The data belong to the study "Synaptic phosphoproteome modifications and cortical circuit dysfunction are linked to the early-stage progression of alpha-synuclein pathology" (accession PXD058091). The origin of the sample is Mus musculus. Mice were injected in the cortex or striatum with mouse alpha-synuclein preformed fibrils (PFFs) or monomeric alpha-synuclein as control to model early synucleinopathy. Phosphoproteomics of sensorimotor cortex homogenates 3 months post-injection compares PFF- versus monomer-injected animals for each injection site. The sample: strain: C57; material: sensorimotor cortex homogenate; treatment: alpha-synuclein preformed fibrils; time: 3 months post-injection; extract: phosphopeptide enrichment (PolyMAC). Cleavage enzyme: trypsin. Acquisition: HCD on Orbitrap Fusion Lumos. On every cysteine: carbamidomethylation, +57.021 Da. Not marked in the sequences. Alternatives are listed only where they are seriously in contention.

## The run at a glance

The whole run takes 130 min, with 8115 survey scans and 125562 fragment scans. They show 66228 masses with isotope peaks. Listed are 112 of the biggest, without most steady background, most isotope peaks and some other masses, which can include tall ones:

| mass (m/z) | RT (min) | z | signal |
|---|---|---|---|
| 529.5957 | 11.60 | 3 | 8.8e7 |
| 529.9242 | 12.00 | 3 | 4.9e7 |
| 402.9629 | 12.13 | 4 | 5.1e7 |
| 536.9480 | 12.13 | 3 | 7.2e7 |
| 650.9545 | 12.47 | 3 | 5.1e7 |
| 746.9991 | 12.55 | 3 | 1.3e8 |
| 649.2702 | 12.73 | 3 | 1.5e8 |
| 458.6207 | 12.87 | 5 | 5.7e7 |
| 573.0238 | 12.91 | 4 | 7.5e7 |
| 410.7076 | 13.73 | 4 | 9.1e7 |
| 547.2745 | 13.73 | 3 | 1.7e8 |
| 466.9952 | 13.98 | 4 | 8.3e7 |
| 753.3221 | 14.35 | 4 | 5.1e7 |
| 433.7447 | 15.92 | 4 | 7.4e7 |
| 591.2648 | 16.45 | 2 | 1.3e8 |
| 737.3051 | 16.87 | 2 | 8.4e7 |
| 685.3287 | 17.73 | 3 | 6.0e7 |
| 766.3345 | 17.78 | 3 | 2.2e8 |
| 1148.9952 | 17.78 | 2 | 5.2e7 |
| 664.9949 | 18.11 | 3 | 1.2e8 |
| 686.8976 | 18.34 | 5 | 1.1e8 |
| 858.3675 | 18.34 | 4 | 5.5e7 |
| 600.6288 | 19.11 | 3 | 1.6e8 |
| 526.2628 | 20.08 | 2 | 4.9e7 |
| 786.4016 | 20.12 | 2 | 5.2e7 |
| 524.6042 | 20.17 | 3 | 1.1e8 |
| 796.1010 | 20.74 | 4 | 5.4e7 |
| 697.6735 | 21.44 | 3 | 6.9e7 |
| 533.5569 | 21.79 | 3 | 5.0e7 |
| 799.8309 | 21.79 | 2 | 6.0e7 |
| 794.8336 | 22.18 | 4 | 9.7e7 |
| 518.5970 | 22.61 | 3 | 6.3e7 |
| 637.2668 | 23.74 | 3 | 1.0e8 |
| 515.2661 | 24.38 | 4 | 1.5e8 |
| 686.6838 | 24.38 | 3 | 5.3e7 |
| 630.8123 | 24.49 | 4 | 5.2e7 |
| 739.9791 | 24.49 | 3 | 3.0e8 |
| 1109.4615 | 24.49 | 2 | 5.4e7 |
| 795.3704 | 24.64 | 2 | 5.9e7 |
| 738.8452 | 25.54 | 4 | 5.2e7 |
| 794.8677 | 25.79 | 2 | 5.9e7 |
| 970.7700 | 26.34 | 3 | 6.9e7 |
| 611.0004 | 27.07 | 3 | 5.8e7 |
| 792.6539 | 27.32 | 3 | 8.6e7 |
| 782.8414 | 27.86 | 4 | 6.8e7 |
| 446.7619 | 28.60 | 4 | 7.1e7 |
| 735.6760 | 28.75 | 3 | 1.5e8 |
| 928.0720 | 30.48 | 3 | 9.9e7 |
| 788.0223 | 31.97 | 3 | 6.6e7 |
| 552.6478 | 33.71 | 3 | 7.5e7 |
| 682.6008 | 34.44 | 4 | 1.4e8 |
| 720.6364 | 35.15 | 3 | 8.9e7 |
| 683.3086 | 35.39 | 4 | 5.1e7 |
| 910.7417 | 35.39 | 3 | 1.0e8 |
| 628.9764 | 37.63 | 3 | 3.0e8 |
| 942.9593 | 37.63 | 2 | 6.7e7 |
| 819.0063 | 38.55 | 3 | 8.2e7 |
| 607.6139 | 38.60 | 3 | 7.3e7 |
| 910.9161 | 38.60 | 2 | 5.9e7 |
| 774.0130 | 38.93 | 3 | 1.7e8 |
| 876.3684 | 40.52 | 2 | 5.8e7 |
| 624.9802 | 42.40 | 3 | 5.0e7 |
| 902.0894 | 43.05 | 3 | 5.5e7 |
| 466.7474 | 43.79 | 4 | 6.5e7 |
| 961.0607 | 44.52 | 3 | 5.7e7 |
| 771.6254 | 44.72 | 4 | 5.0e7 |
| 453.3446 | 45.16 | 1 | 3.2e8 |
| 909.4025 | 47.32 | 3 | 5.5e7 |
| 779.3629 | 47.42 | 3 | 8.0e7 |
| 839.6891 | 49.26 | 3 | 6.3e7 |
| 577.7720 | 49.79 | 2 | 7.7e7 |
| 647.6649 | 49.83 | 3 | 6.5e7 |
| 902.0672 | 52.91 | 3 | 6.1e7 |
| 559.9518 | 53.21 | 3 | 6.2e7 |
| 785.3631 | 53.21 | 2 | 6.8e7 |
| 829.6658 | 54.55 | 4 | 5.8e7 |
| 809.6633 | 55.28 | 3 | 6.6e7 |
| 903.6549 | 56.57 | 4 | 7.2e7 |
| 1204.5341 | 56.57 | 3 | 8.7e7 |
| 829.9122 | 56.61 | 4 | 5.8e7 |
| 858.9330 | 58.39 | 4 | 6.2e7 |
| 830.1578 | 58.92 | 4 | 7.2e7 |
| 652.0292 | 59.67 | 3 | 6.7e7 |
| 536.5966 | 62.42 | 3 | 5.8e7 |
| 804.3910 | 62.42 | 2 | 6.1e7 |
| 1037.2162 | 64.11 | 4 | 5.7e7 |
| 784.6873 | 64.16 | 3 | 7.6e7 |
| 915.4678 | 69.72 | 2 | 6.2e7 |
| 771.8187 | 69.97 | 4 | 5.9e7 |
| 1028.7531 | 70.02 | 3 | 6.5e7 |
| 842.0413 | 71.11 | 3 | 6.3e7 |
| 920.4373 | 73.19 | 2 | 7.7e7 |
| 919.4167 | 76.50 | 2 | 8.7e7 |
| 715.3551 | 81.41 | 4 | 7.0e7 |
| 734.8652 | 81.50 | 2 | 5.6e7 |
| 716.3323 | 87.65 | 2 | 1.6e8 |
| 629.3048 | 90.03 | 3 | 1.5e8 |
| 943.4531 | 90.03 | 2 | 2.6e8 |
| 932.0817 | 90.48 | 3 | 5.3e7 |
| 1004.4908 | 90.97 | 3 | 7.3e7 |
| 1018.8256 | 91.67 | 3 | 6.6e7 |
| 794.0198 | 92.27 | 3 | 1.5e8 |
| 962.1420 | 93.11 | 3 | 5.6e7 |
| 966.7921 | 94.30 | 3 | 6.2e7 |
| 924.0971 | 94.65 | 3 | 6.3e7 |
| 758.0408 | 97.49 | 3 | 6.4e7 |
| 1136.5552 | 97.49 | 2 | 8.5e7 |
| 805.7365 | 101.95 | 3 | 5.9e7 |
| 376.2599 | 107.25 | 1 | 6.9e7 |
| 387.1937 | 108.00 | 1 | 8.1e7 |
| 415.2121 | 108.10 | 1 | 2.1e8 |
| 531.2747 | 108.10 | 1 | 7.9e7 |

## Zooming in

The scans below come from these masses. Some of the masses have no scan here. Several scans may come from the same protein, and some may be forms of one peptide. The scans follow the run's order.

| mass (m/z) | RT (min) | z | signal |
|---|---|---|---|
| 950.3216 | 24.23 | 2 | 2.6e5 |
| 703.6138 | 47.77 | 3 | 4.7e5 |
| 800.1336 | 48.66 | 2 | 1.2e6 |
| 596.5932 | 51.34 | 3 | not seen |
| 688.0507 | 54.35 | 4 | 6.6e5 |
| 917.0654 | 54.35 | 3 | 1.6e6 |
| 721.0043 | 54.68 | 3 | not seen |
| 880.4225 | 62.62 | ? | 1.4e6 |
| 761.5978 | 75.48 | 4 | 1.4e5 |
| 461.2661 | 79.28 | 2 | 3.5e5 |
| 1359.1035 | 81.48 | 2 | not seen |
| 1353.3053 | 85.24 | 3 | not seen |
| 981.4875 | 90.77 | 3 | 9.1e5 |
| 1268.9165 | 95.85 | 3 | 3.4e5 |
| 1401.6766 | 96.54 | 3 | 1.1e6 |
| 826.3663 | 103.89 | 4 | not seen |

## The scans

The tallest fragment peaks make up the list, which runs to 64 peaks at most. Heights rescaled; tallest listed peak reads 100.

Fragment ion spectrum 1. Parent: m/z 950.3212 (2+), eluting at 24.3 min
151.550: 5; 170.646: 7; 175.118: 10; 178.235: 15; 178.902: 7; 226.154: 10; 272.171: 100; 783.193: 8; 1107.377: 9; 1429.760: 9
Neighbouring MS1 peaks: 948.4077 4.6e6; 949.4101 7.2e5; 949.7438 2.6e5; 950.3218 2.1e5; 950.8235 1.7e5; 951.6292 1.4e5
Match: MTSCTNDS(ph)CDFNDPR [30%]; MTS(ph)CTNDSCDFNDPR [15%]; MTSCT(ph)NDSCDFNDPR [10%]; MT(ph)SCTNDSCDFNDPR [5%]
Same sequence; the site is what is uncertain.
Protein: Phospholipid-transporting ATPase IB (Atp8a2, P98200), if the peptide is right
Annotated peaks, assuming the first:
mz,ion
272.171,y2
175.118,y1

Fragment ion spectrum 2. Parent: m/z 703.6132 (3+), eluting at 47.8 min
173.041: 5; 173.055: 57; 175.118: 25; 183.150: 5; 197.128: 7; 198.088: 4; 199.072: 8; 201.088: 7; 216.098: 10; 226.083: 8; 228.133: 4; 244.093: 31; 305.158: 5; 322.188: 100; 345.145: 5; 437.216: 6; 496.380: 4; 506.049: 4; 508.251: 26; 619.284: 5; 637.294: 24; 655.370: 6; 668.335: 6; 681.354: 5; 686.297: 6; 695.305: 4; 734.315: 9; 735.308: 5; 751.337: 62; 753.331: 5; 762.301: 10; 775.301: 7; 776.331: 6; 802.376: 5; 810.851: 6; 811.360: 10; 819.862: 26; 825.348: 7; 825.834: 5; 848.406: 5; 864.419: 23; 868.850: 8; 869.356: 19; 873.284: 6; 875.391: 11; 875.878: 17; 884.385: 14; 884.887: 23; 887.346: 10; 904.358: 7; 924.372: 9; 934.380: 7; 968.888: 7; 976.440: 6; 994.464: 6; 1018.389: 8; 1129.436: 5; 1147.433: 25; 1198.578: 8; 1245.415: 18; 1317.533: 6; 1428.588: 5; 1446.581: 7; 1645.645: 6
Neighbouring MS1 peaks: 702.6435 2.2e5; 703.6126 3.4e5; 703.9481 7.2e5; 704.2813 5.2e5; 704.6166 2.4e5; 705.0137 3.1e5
Match: DGAESSRDS(ph)MEINEADFR [55%]; DGAESS(ph)RDSMEINEADFR [35%]; DGAES(ph)SRDSMEINEADFR [10%]
Same sequence; the site is what is uncertain.
Protein: Brefeldin A-inhibited guanine nucleotide-exchange protein 3 (Arfgef3, Q3UGY8)
Annotated peaks, assuming the first:
mz,ion
322.188,y2
751.337,y6
173.055,b2
244.093,b3
508.251,y4
819.862,y14-H3PO4^2
1147.433,b11-H3PO4
175.118,y1
637.294,y5
864.419,y7
884.887,y15-H3PO4^2+i
1245.415,b11
884.385,y15-H3PO4^2
216.098,a3
887.346,b9-H3PO4
734.315,y6-NH3
924.372,y15-H2O^2
868.850,y14^2
226.083,b3-H2O
1018.389,b10-H3PO4
201.088,int(AE)
968.888,y16^2
976.440,y8-NH3
437.216,y3
619.284,y5-H2O
305.158,y2-NH3
228.133,int(IN)

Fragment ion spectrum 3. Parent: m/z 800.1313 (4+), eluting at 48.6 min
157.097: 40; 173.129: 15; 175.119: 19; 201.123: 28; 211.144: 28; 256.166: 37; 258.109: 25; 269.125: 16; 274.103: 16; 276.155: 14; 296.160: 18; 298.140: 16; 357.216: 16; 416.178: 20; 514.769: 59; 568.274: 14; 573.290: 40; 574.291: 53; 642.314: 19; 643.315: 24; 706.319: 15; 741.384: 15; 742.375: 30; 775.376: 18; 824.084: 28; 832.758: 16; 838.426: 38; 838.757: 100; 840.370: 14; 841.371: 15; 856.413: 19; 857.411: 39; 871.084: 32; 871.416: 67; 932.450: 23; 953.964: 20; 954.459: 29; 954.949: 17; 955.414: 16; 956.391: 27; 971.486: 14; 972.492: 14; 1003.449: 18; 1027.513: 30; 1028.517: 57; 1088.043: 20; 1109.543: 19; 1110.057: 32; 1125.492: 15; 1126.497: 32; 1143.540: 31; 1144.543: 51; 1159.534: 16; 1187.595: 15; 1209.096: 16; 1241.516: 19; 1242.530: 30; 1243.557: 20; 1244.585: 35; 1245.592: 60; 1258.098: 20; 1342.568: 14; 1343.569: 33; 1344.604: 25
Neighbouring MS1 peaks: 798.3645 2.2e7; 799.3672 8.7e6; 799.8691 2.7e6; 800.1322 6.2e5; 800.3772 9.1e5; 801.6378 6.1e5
Match: GTQEVAPPTPLTPTSHT(ph)AN(deam)TSPRPVSGMER [65%]; GTQEVAPPTPLTPTSHTANTS(ph)PRPVSGMER isolated at M+1 [15%]
Protein: Casein kinase I isoform delta (Csnk1d, Q9DC28), if the peptide is right
Annotated peaks, assuming the first:
mz,ion
871.416,y24^3
514.769,y9^2
1028.517,y9
1110.057,y21-H3PO4^2
954.459,y18-H3PO4^2
1258.098,y23^2
416.178,b4
175.119,y1
775.376,y7
296.160,int(PPT)
1003.449,y18^2
269.125,b3-H2O
1209.096,y23-H3PO4^2
1125.492,b22-NH3^2
568.274,b6-H2O

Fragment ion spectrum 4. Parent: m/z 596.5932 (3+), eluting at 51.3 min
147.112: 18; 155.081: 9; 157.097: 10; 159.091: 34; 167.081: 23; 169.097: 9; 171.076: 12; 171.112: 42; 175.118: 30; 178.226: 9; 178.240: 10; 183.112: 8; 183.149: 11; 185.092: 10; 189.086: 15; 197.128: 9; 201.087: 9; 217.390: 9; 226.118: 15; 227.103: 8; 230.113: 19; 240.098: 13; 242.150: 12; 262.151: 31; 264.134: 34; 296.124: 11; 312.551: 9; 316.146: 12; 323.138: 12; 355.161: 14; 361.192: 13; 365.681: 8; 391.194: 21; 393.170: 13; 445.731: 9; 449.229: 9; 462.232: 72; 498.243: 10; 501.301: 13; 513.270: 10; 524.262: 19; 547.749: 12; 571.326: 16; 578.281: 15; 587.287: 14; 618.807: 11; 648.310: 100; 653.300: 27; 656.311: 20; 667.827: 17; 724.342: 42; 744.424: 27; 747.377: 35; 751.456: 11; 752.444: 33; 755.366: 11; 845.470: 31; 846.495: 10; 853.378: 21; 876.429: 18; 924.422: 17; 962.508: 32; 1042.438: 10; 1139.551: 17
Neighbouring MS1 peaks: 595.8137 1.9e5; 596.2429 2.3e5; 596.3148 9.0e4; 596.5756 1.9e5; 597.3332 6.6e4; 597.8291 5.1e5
Match: VAAPSSS(ph)PSAEAEYWR [70%]; VAAPSSSPS(ph)AEAEYWR [15%]; VAAPSS(ph)SPSAEAEYWR [5%]; VAAPS(ph)SSPSAEAEYWR [5%]
Same sequence; the site is what is uncertain.
Protein: Brefeldin A-inhibited guanine nucleotide-exchange protein 3 (Arfgef3, Q3UGY8)
Annotated peaks, assuming the first:
mz,ion
724.342,y5
171.112,b2
159.091,imm W
175.118,y1
653.300,y4
853.378,y6
524.262,y3
924.422,y7
361.192,y2
242.150,b3
513.270,b6

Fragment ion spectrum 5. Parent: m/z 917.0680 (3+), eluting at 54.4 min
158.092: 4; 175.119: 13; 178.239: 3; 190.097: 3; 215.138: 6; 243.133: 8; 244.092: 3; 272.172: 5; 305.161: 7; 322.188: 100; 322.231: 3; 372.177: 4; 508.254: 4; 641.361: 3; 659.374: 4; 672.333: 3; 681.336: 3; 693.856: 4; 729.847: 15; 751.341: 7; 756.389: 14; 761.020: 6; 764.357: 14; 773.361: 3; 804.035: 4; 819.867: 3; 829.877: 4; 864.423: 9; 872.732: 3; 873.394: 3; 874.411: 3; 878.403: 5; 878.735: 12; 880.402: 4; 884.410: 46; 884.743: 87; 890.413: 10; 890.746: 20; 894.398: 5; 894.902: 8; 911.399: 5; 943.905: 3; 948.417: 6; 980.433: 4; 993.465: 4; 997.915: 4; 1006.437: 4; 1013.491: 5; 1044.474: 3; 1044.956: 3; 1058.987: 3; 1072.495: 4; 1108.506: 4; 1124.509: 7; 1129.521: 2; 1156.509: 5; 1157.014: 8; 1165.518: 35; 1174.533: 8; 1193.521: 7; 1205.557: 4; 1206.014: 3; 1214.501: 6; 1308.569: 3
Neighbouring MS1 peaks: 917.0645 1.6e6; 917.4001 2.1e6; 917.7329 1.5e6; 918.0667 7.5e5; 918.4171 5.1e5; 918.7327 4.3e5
Match: LEELRDGAESSRDS(ph)MEINEADFR [99%]
Protein: Brefeldin A-inhibited guanine nucleotide-exchange protein 3 (Arfgef3, Q3UGY8)
Annotated peaks:
mz,ion
322.188,y2
884.743,precursor-H3PO4^3+i
884.410,precursor-H3PO4^3
1165.518,b21-H3PO4^2
729.847,b13^2
756.389,b6
764.357,b14-H3PO4^2
175.119,y1
864.423,y7
894.902,b16-H3PO4^2+i
243.133,b2
751.341,y6
305.161,y2-NH3
1124.509,y9
1193.521,y10-H3PO4
215.138,a2
1214.501,b21^2
948.417,y17-H3PO4^2
894.398,b16-H3PO4^2
1013.491,b9
911.399,precursor-NH3^3
372.177,b3
1072.495,b19-H3PO4^2
993.465,y8
829.877,b15-H3PO4^2
158.092,y1-NH3
508.254,y4
244.092,int(NE)
641.361,b5
1308.569,y11-H3PO4
819.867,y14-H3PO4^2
672.333,b12^2

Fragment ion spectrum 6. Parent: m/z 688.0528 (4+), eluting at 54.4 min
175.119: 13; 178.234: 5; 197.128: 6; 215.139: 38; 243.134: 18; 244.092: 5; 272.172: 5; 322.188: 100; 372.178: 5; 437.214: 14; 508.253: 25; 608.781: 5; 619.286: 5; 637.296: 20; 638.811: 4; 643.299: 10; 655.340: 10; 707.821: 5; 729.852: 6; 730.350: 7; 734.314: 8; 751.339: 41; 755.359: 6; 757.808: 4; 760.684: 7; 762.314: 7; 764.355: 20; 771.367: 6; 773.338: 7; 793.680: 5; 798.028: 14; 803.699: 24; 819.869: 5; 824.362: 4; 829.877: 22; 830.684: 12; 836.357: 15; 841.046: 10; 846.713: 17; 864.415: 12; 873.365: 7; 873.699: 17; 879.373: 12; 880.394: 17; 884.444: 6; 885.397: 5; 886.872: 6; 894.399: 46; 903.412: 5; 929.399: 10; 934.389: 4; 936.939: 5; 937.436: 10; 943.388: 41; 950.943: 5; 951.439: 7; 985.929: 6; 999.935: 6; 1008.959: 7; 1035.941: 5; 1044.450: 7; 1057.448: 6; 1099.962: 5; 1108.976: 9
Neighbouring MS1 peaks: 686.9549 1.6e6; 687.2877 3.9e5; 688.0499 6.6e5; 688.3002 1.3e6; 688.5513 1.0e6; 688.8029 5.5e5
Match: LEELRDGAESSRDS(ph)MEINEADFR [50%]; LEELRDGAES(ph)SRDSMEINEADFR [25%]; LEELRDGAESS(ph)RDSMEINEADFR [25%]
Same sequence; the site is what is uncertain.
Protein: Brefeldin A-inhibited guanine nucleotide-exchange protein 3 (Arfgef3, Q3UGY8)
Annotated peaks, assuming the first:
mz,ion
322.188,y2
894.399,b16-H3PO4^2
943.388,b16^2
751.339,y6
215.139,a2
508.253,y4
829.877,b15-H3PO4^2
637.296,y5
764.355,b14-H3PO4^2
243.134,b2
836.357,y21^3
437.214,y3
175.119,y1
864.415,y7
879.373,y22^3
734.314,y6-NH3
730.350,b13^2+i
951.439,b17-H3PO4^2+i
729.852,b13^2
999.935,b17^2
884.444,b8
819.869,y14-H3PO4^2
619.286,y5-H2O
244.092,int(NE)
950.943,b17-H3PO4^2
372.178,b3
934.389,b16-H2O^2

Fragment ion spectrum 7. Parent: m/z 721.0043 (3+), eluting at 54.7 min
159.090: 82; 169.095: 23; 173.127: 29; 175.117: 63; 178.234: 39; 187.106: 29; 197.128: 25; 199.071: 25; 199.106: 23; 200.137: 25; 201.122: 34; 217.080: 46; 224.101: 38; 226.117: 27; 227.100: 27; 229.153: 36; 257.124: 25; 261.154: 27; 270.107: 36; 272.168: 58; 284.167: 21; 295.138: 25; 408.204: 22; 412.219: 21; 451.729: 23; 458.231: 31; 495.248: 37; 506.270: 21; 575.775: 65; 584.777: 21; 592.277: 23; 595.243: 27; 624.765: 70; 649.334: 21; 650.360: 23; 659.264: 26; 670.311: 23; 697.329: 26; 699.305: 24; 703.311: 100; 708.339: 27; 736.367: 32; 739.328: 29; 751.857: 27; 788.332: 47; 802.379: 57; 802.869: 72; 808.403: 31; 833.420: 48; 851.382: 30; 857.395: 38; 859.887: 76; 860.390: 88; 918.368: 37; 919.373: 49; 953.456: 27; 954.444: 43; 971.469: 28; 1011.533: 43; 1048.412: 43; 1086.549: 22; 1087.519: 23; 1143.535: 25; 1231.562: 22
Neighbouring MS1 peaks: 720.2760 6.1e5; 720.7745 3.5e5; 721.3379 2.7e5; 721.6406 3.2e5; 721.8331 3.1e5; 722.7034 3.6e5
Match: SEGALQVLDPGSRT(ph)PDGEPR [65%]; SEGALQVLDPGS(ph)RTPDGEPR [25%]
Same sequence; the site is what is uncertain.
Protein: KN motif and ankyrin repeat domain-containing protein 3 (Kank3, Q9Z1P7)
Annotated peaks, assuming the first:
mz,ion
624.765,y11^2
575.775,y11-H3PO4^2
175.117,y1
272.168,y2
217.080,b2
458.231,y4
199.071,b2-H2O
670.311,y6

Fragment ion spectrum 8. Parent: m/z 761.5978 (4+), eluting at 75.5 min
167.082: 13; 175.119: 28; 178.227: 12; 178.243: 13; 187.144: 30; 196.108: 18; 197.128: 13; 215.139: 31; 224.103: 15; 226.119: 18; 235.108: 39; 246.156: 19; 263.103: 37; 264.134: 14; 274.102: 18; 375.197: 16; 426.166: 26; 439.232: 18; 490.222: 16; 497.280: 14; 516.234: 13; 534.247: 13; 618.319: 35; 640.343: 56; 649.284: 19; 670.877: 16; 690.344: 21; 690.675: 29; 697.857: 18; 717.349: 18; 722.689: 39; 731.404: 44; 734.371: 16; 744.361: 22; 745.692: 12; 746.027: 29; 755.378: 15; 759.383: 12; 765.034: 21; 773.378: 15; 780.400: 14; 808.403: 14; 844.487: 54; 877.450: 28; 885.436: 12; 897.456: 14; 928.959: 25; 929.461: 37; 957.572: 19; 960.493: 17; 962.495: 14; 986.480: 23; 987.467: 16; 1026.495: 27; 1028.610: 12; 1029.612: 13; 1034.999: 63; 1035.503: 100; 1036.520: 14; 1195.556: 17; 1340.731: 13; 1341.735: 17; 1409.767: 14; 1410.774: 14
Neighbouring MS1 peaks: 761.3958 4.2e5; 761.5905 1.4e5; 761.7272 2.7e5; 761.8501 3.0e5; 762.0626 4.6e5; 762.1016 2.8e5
Match: DFYLATS(ph)PPDSFLDDHHLTRPHPER [70%]; DFYLAT(ph)SPPDSFLDDHHLTRPHPER [15%]
Same sequence; the site is what is uncertain.
Protein: 5'-AMP-activated protein kinase catalytic subunit alpha-1 (Prkaa1, Q5EG47)
Annotated peaks, assuming the first:
mz,ion
1035.503,y17^2+i
1034.999,y17^2
640.343,y10^2
235.108,a2
722.689,y18^3
263.103,b2
929.461,y15^2+i
690.675,y17^3+i
175.119,y1
1026.495,y17-NH3^2
426.166,b3
928.959,y15^2
986.480,y16^2
690.344,y17^3
697.857,y11^2
755.378,y12^2
885.436,y14^2

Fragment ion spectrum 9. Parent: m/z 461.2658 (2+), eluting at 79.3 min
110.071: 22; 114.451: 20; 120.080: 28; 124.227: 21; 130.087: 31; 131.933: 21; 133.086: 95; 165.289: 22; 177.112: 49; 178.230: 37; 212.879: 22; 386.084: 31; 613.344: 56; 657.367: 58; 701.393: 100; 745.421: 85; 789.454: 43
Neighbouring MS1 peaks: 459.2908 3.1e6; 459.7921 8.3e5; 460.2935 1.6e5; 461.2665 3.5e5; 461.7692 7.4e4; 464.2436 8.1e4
Match: none found

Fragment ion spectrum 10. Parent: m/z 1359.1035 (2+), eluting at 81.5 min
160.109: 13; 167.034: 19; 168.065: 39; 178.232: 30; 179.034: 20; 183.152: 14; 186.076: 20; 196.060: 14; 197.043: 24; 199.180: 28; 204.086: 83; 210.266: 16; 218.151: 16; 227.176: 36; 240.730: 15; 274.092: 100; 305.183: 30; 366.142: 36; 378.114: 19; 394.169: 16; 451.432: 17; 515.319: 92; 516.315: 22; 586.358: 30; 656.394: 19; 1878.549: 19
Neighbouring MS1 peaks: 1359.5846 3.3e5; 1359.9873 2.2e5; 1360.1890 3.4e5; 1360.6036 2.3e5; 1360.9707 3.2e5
Match: LILTDNGSAPTFCS(ph)DDEDVAPLSAK isolated at M+1 [25%]; LILT(ph)DN(deam)GSAPTFCSDDEDVAPLSAK [15%]; LILTDNGSAPT(ph)FCSDDEDVAPLSAK isolated at M+1 [10%]; LILTDNGS(ph)APTFCSDDEDVAPLSAK isolated at M+1 [5%]
Protein: Protein FAM193A (Fam193a, Q8CGI1), if the peptide is right
Annotated peaks, assuming the first:
mz,ion
515.319,y5
227.176,b2
586.358,y6
305.183,y3
199.180,a2
218.151,y2

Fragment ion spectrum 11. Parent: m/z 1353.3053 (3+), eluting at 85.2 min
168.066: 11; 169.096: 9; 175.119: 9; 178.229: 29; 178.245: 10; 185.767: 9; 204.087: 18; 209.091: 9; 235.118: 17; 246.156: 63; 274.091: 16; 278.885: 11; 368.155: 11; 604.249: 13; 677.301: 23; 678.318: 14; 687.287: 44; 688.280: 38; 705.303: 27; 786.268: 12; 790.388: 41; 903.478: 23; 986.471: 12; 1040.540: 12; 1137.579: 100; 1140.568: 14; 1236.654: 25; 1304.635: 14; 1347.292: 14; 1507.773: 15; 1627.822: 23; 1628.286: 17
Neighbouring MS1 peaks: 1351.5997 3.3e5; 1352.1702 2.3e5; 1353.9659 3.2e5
Match: no reliable match

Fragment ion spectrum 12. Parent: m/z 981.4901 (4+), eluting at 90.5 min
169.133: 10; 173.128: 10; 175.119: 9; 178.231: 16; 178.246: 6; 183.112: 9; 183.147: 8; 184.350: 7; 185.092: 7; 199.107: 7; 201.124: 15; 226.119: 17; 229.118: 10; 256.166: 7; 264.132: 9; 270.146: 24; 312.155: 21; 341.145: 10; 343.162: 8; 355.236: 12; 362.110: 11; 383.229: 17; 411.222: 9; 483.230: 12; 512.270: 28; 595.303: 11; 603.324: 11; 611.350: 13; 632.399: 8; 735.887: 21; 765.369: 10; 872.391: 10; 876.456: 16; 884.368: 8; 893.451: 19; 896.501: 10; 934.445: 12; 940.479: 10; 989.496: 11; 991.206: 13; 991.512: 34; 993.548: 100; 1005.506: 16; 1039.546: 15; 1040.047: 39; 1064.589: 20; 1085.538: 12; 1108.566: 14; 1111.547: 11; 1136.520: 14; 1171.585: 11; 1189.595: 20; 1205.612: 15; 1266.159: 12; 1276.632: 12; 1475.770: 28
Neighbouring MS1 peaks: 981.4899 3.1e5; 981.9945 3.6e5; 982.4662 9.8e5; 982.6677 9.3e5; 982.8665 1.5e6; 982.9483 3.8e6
Match: SLS(ph)LEVGGEPVGTSGSGIHPPSLAHPGAWAPGPPPYLPR isolated at M+1 [40%]; SLSLEVGGEPVGTSGS(ph)GIHPPSLAHPGAWAPGPPPYLPR isolated at M+1 [25%]; S(ph)LSLEVGGEPVGTSGSGIHPPSLAHPGAWAPGPPPYLPR isolated at M+1 [10%]; SLSLEVGGEPVGTS(ph)GSGIHPPSLAHPGAWAPGPPPYLPR isolated at M+1 [10%]
Same sequence; the site is what is uncertain.
Protein: Rho GTPase-activating protein 33 (Arhgap33, Q80YF9)
Annotated peaks, assuming the first:
mz,ion
993.548,y9
1040.047,y20^2+i
1475.770,y14
512.270,b5-H3PO4
270.146,b3-H3PO4
1064.589,y10
226.119,int(PGA)
383.229,b4-H3PO4
201.124,b2
1039.546,y20^2
611.350,b6-H3PO4
603.324,int(PPSLAH)
173.128,a2
896.501,y8
341.145,int(GGEP)
175.119,y1
183.112,b2-H2O
343.162,int(EVGG)

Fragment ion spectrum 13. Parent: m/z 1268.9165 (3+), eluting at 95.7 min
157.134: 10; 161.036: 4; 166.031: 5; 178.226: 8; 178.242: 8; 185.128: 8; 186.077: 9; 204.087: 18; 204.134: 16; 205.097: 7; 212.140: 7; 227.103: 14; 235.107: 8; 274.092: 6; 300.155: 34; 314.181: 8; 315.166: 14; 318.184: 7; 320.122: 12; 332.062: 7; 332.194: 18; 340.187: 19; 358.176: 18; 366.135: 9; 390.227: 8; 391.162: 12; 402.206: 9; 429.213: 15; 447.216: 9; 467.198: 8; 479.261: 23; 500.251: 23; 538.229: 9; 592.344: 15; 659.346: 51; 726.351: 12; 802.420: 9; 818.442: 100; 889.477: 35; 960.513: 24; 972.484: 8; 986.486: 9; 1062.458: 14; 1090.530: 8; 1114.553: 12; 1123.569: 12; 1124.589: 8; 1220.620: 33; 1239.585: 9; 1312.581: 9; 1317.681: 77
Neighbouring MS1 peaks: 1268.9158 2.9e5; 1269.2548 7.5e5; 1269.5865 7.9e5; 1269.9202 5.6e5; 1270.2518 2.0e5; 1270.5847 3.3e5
Match: IADFGFSNEFTVGNKLDTFCGS(ph)PPYAAPELFQGK [40%]; IADFGFS(ph)NEFTVGNKLDTFCGSPPYAAPELFQGK [20%]; IADFGFSNEFTVGNKLDT(ph)FCGSPPYAAPELFQGK [15%]; IADFGFSNEFT(ph)VGNKLDTFCGSPPYAAPELFQGK [10%]
Same sequence; the site is what is uncertain.
Protein: Serine/threonine-protein kinase MARK1 (Mark1, Q8VHJ5)
Annotated peaks, assuming the first:
mz,ion
818.442,y7
1317.681,y12
659.346,y12^2
889.477,y8
300.155,b3
1220.620,y11
960.513,y9
479.261,y4
500.251,int(PPYAA)
340.187,int(PEL)
358.176,int(PPY)
332.194,y3
204.134,y2
429.213,b4-H2O
592.344,y5
227.103,int(PE)
315.166,y3-NH3
320.122,int(DFG)
1123.569,y10
391.162,int(NEF)
157.134,a2
235.107,int(FS)
185.128,b2
314.181,y3-H2O
205.097,int(FG)

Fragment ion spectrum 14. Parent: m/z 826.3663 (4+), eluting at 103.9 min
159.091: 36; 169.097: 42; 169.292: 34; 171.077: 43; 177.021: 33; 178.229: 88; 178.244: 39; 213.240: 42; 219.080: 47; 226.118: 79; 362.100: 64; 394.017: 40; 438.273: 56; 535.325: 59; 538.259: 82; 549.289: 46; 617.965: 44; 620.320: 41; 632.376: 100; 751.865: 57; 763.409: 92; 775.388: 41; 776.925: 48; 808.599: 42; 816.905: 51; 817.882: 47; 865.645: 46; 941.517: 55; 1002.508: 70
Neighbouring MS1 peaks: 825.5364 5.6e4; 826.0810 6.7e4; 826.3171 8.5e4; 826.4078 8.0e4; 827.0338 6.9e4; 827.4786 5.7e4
Match: none found

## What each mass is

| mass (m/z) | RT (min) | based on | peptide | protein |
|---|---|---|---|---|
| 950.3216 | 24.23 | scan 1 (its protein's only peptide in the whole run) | MTSCTNDS(ph)CDFNDPR (only a guess) | Atp8a2, if the peptide is right (rests on one peptide) |
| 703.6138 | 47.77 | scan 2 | DGAESSRDS(ph)MEINEADFR (site uncertain) | Arfgef3 |
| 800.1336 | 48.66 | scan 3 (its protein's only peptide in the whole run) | GTQEVAPPTPLTPTSHT(ph)AN(deam)TSPRPVSGMER (uncertain) | Csnk1d, if the peptide is right (rests on one peptide) |
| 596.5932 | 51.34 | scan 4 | VAAPSSS(ph)PSAEAEYWR (site uncertain) | Arfgef3 |
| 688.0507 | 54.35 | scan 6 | LEELRDGAESSRDS(ph)MEINEADFR (site uncertain) | Arfgef3 |
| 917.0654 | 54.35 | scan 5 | LEELRDGAESSRDS(ph)MEINEADFR | Arfgef3 |
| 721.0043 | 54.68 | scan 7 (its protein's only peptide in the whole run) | SEGALQVLDPGSRT(ph)PDGEPR (site uncertain) | Kank3 (rests on one peptide) |
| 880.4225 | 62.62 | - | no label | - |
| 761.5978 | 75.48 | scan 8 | DFYLATS(ph)PPDSFLDDHHLTRPHPER (site uncertain) | Prkaa1 |
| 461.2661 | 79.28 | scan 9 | no label | - |
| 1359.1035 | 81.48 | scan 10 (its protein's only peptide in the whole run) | LILTDNGSAPTFCS(ph)DDEDVAPLSAK isolated at M+1 (only a guess) | Fam193a, if the peptide is right (rests on one peptide) |
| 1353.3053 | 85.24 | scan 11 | no label | - |
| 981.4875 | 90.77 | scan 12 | SLS(ph)LEVGGEPVGTSGSGIHPPSLAHPGAWAPGPPPYLPR isolated at M+1 (site uncertain) | Arhgap33 |
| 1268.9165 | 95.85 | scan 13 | IADFGFSNEFTVGNKLDTFCGS(ph)PPYAAPELFQGK (site uncertain) | Mark1 |
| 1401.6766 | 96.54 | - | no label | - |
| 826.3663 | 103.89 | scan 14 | no label | - |

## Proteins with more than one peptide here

- Scans 2, 4, 5 and 6: 3 peptides of Brefeldin A-inhibited guanine nucleotide-exchange protein 3 (Arfgef3, Q3UGY8). These scans cover residues 458-480 and 1640-1655 of its 2170 residues.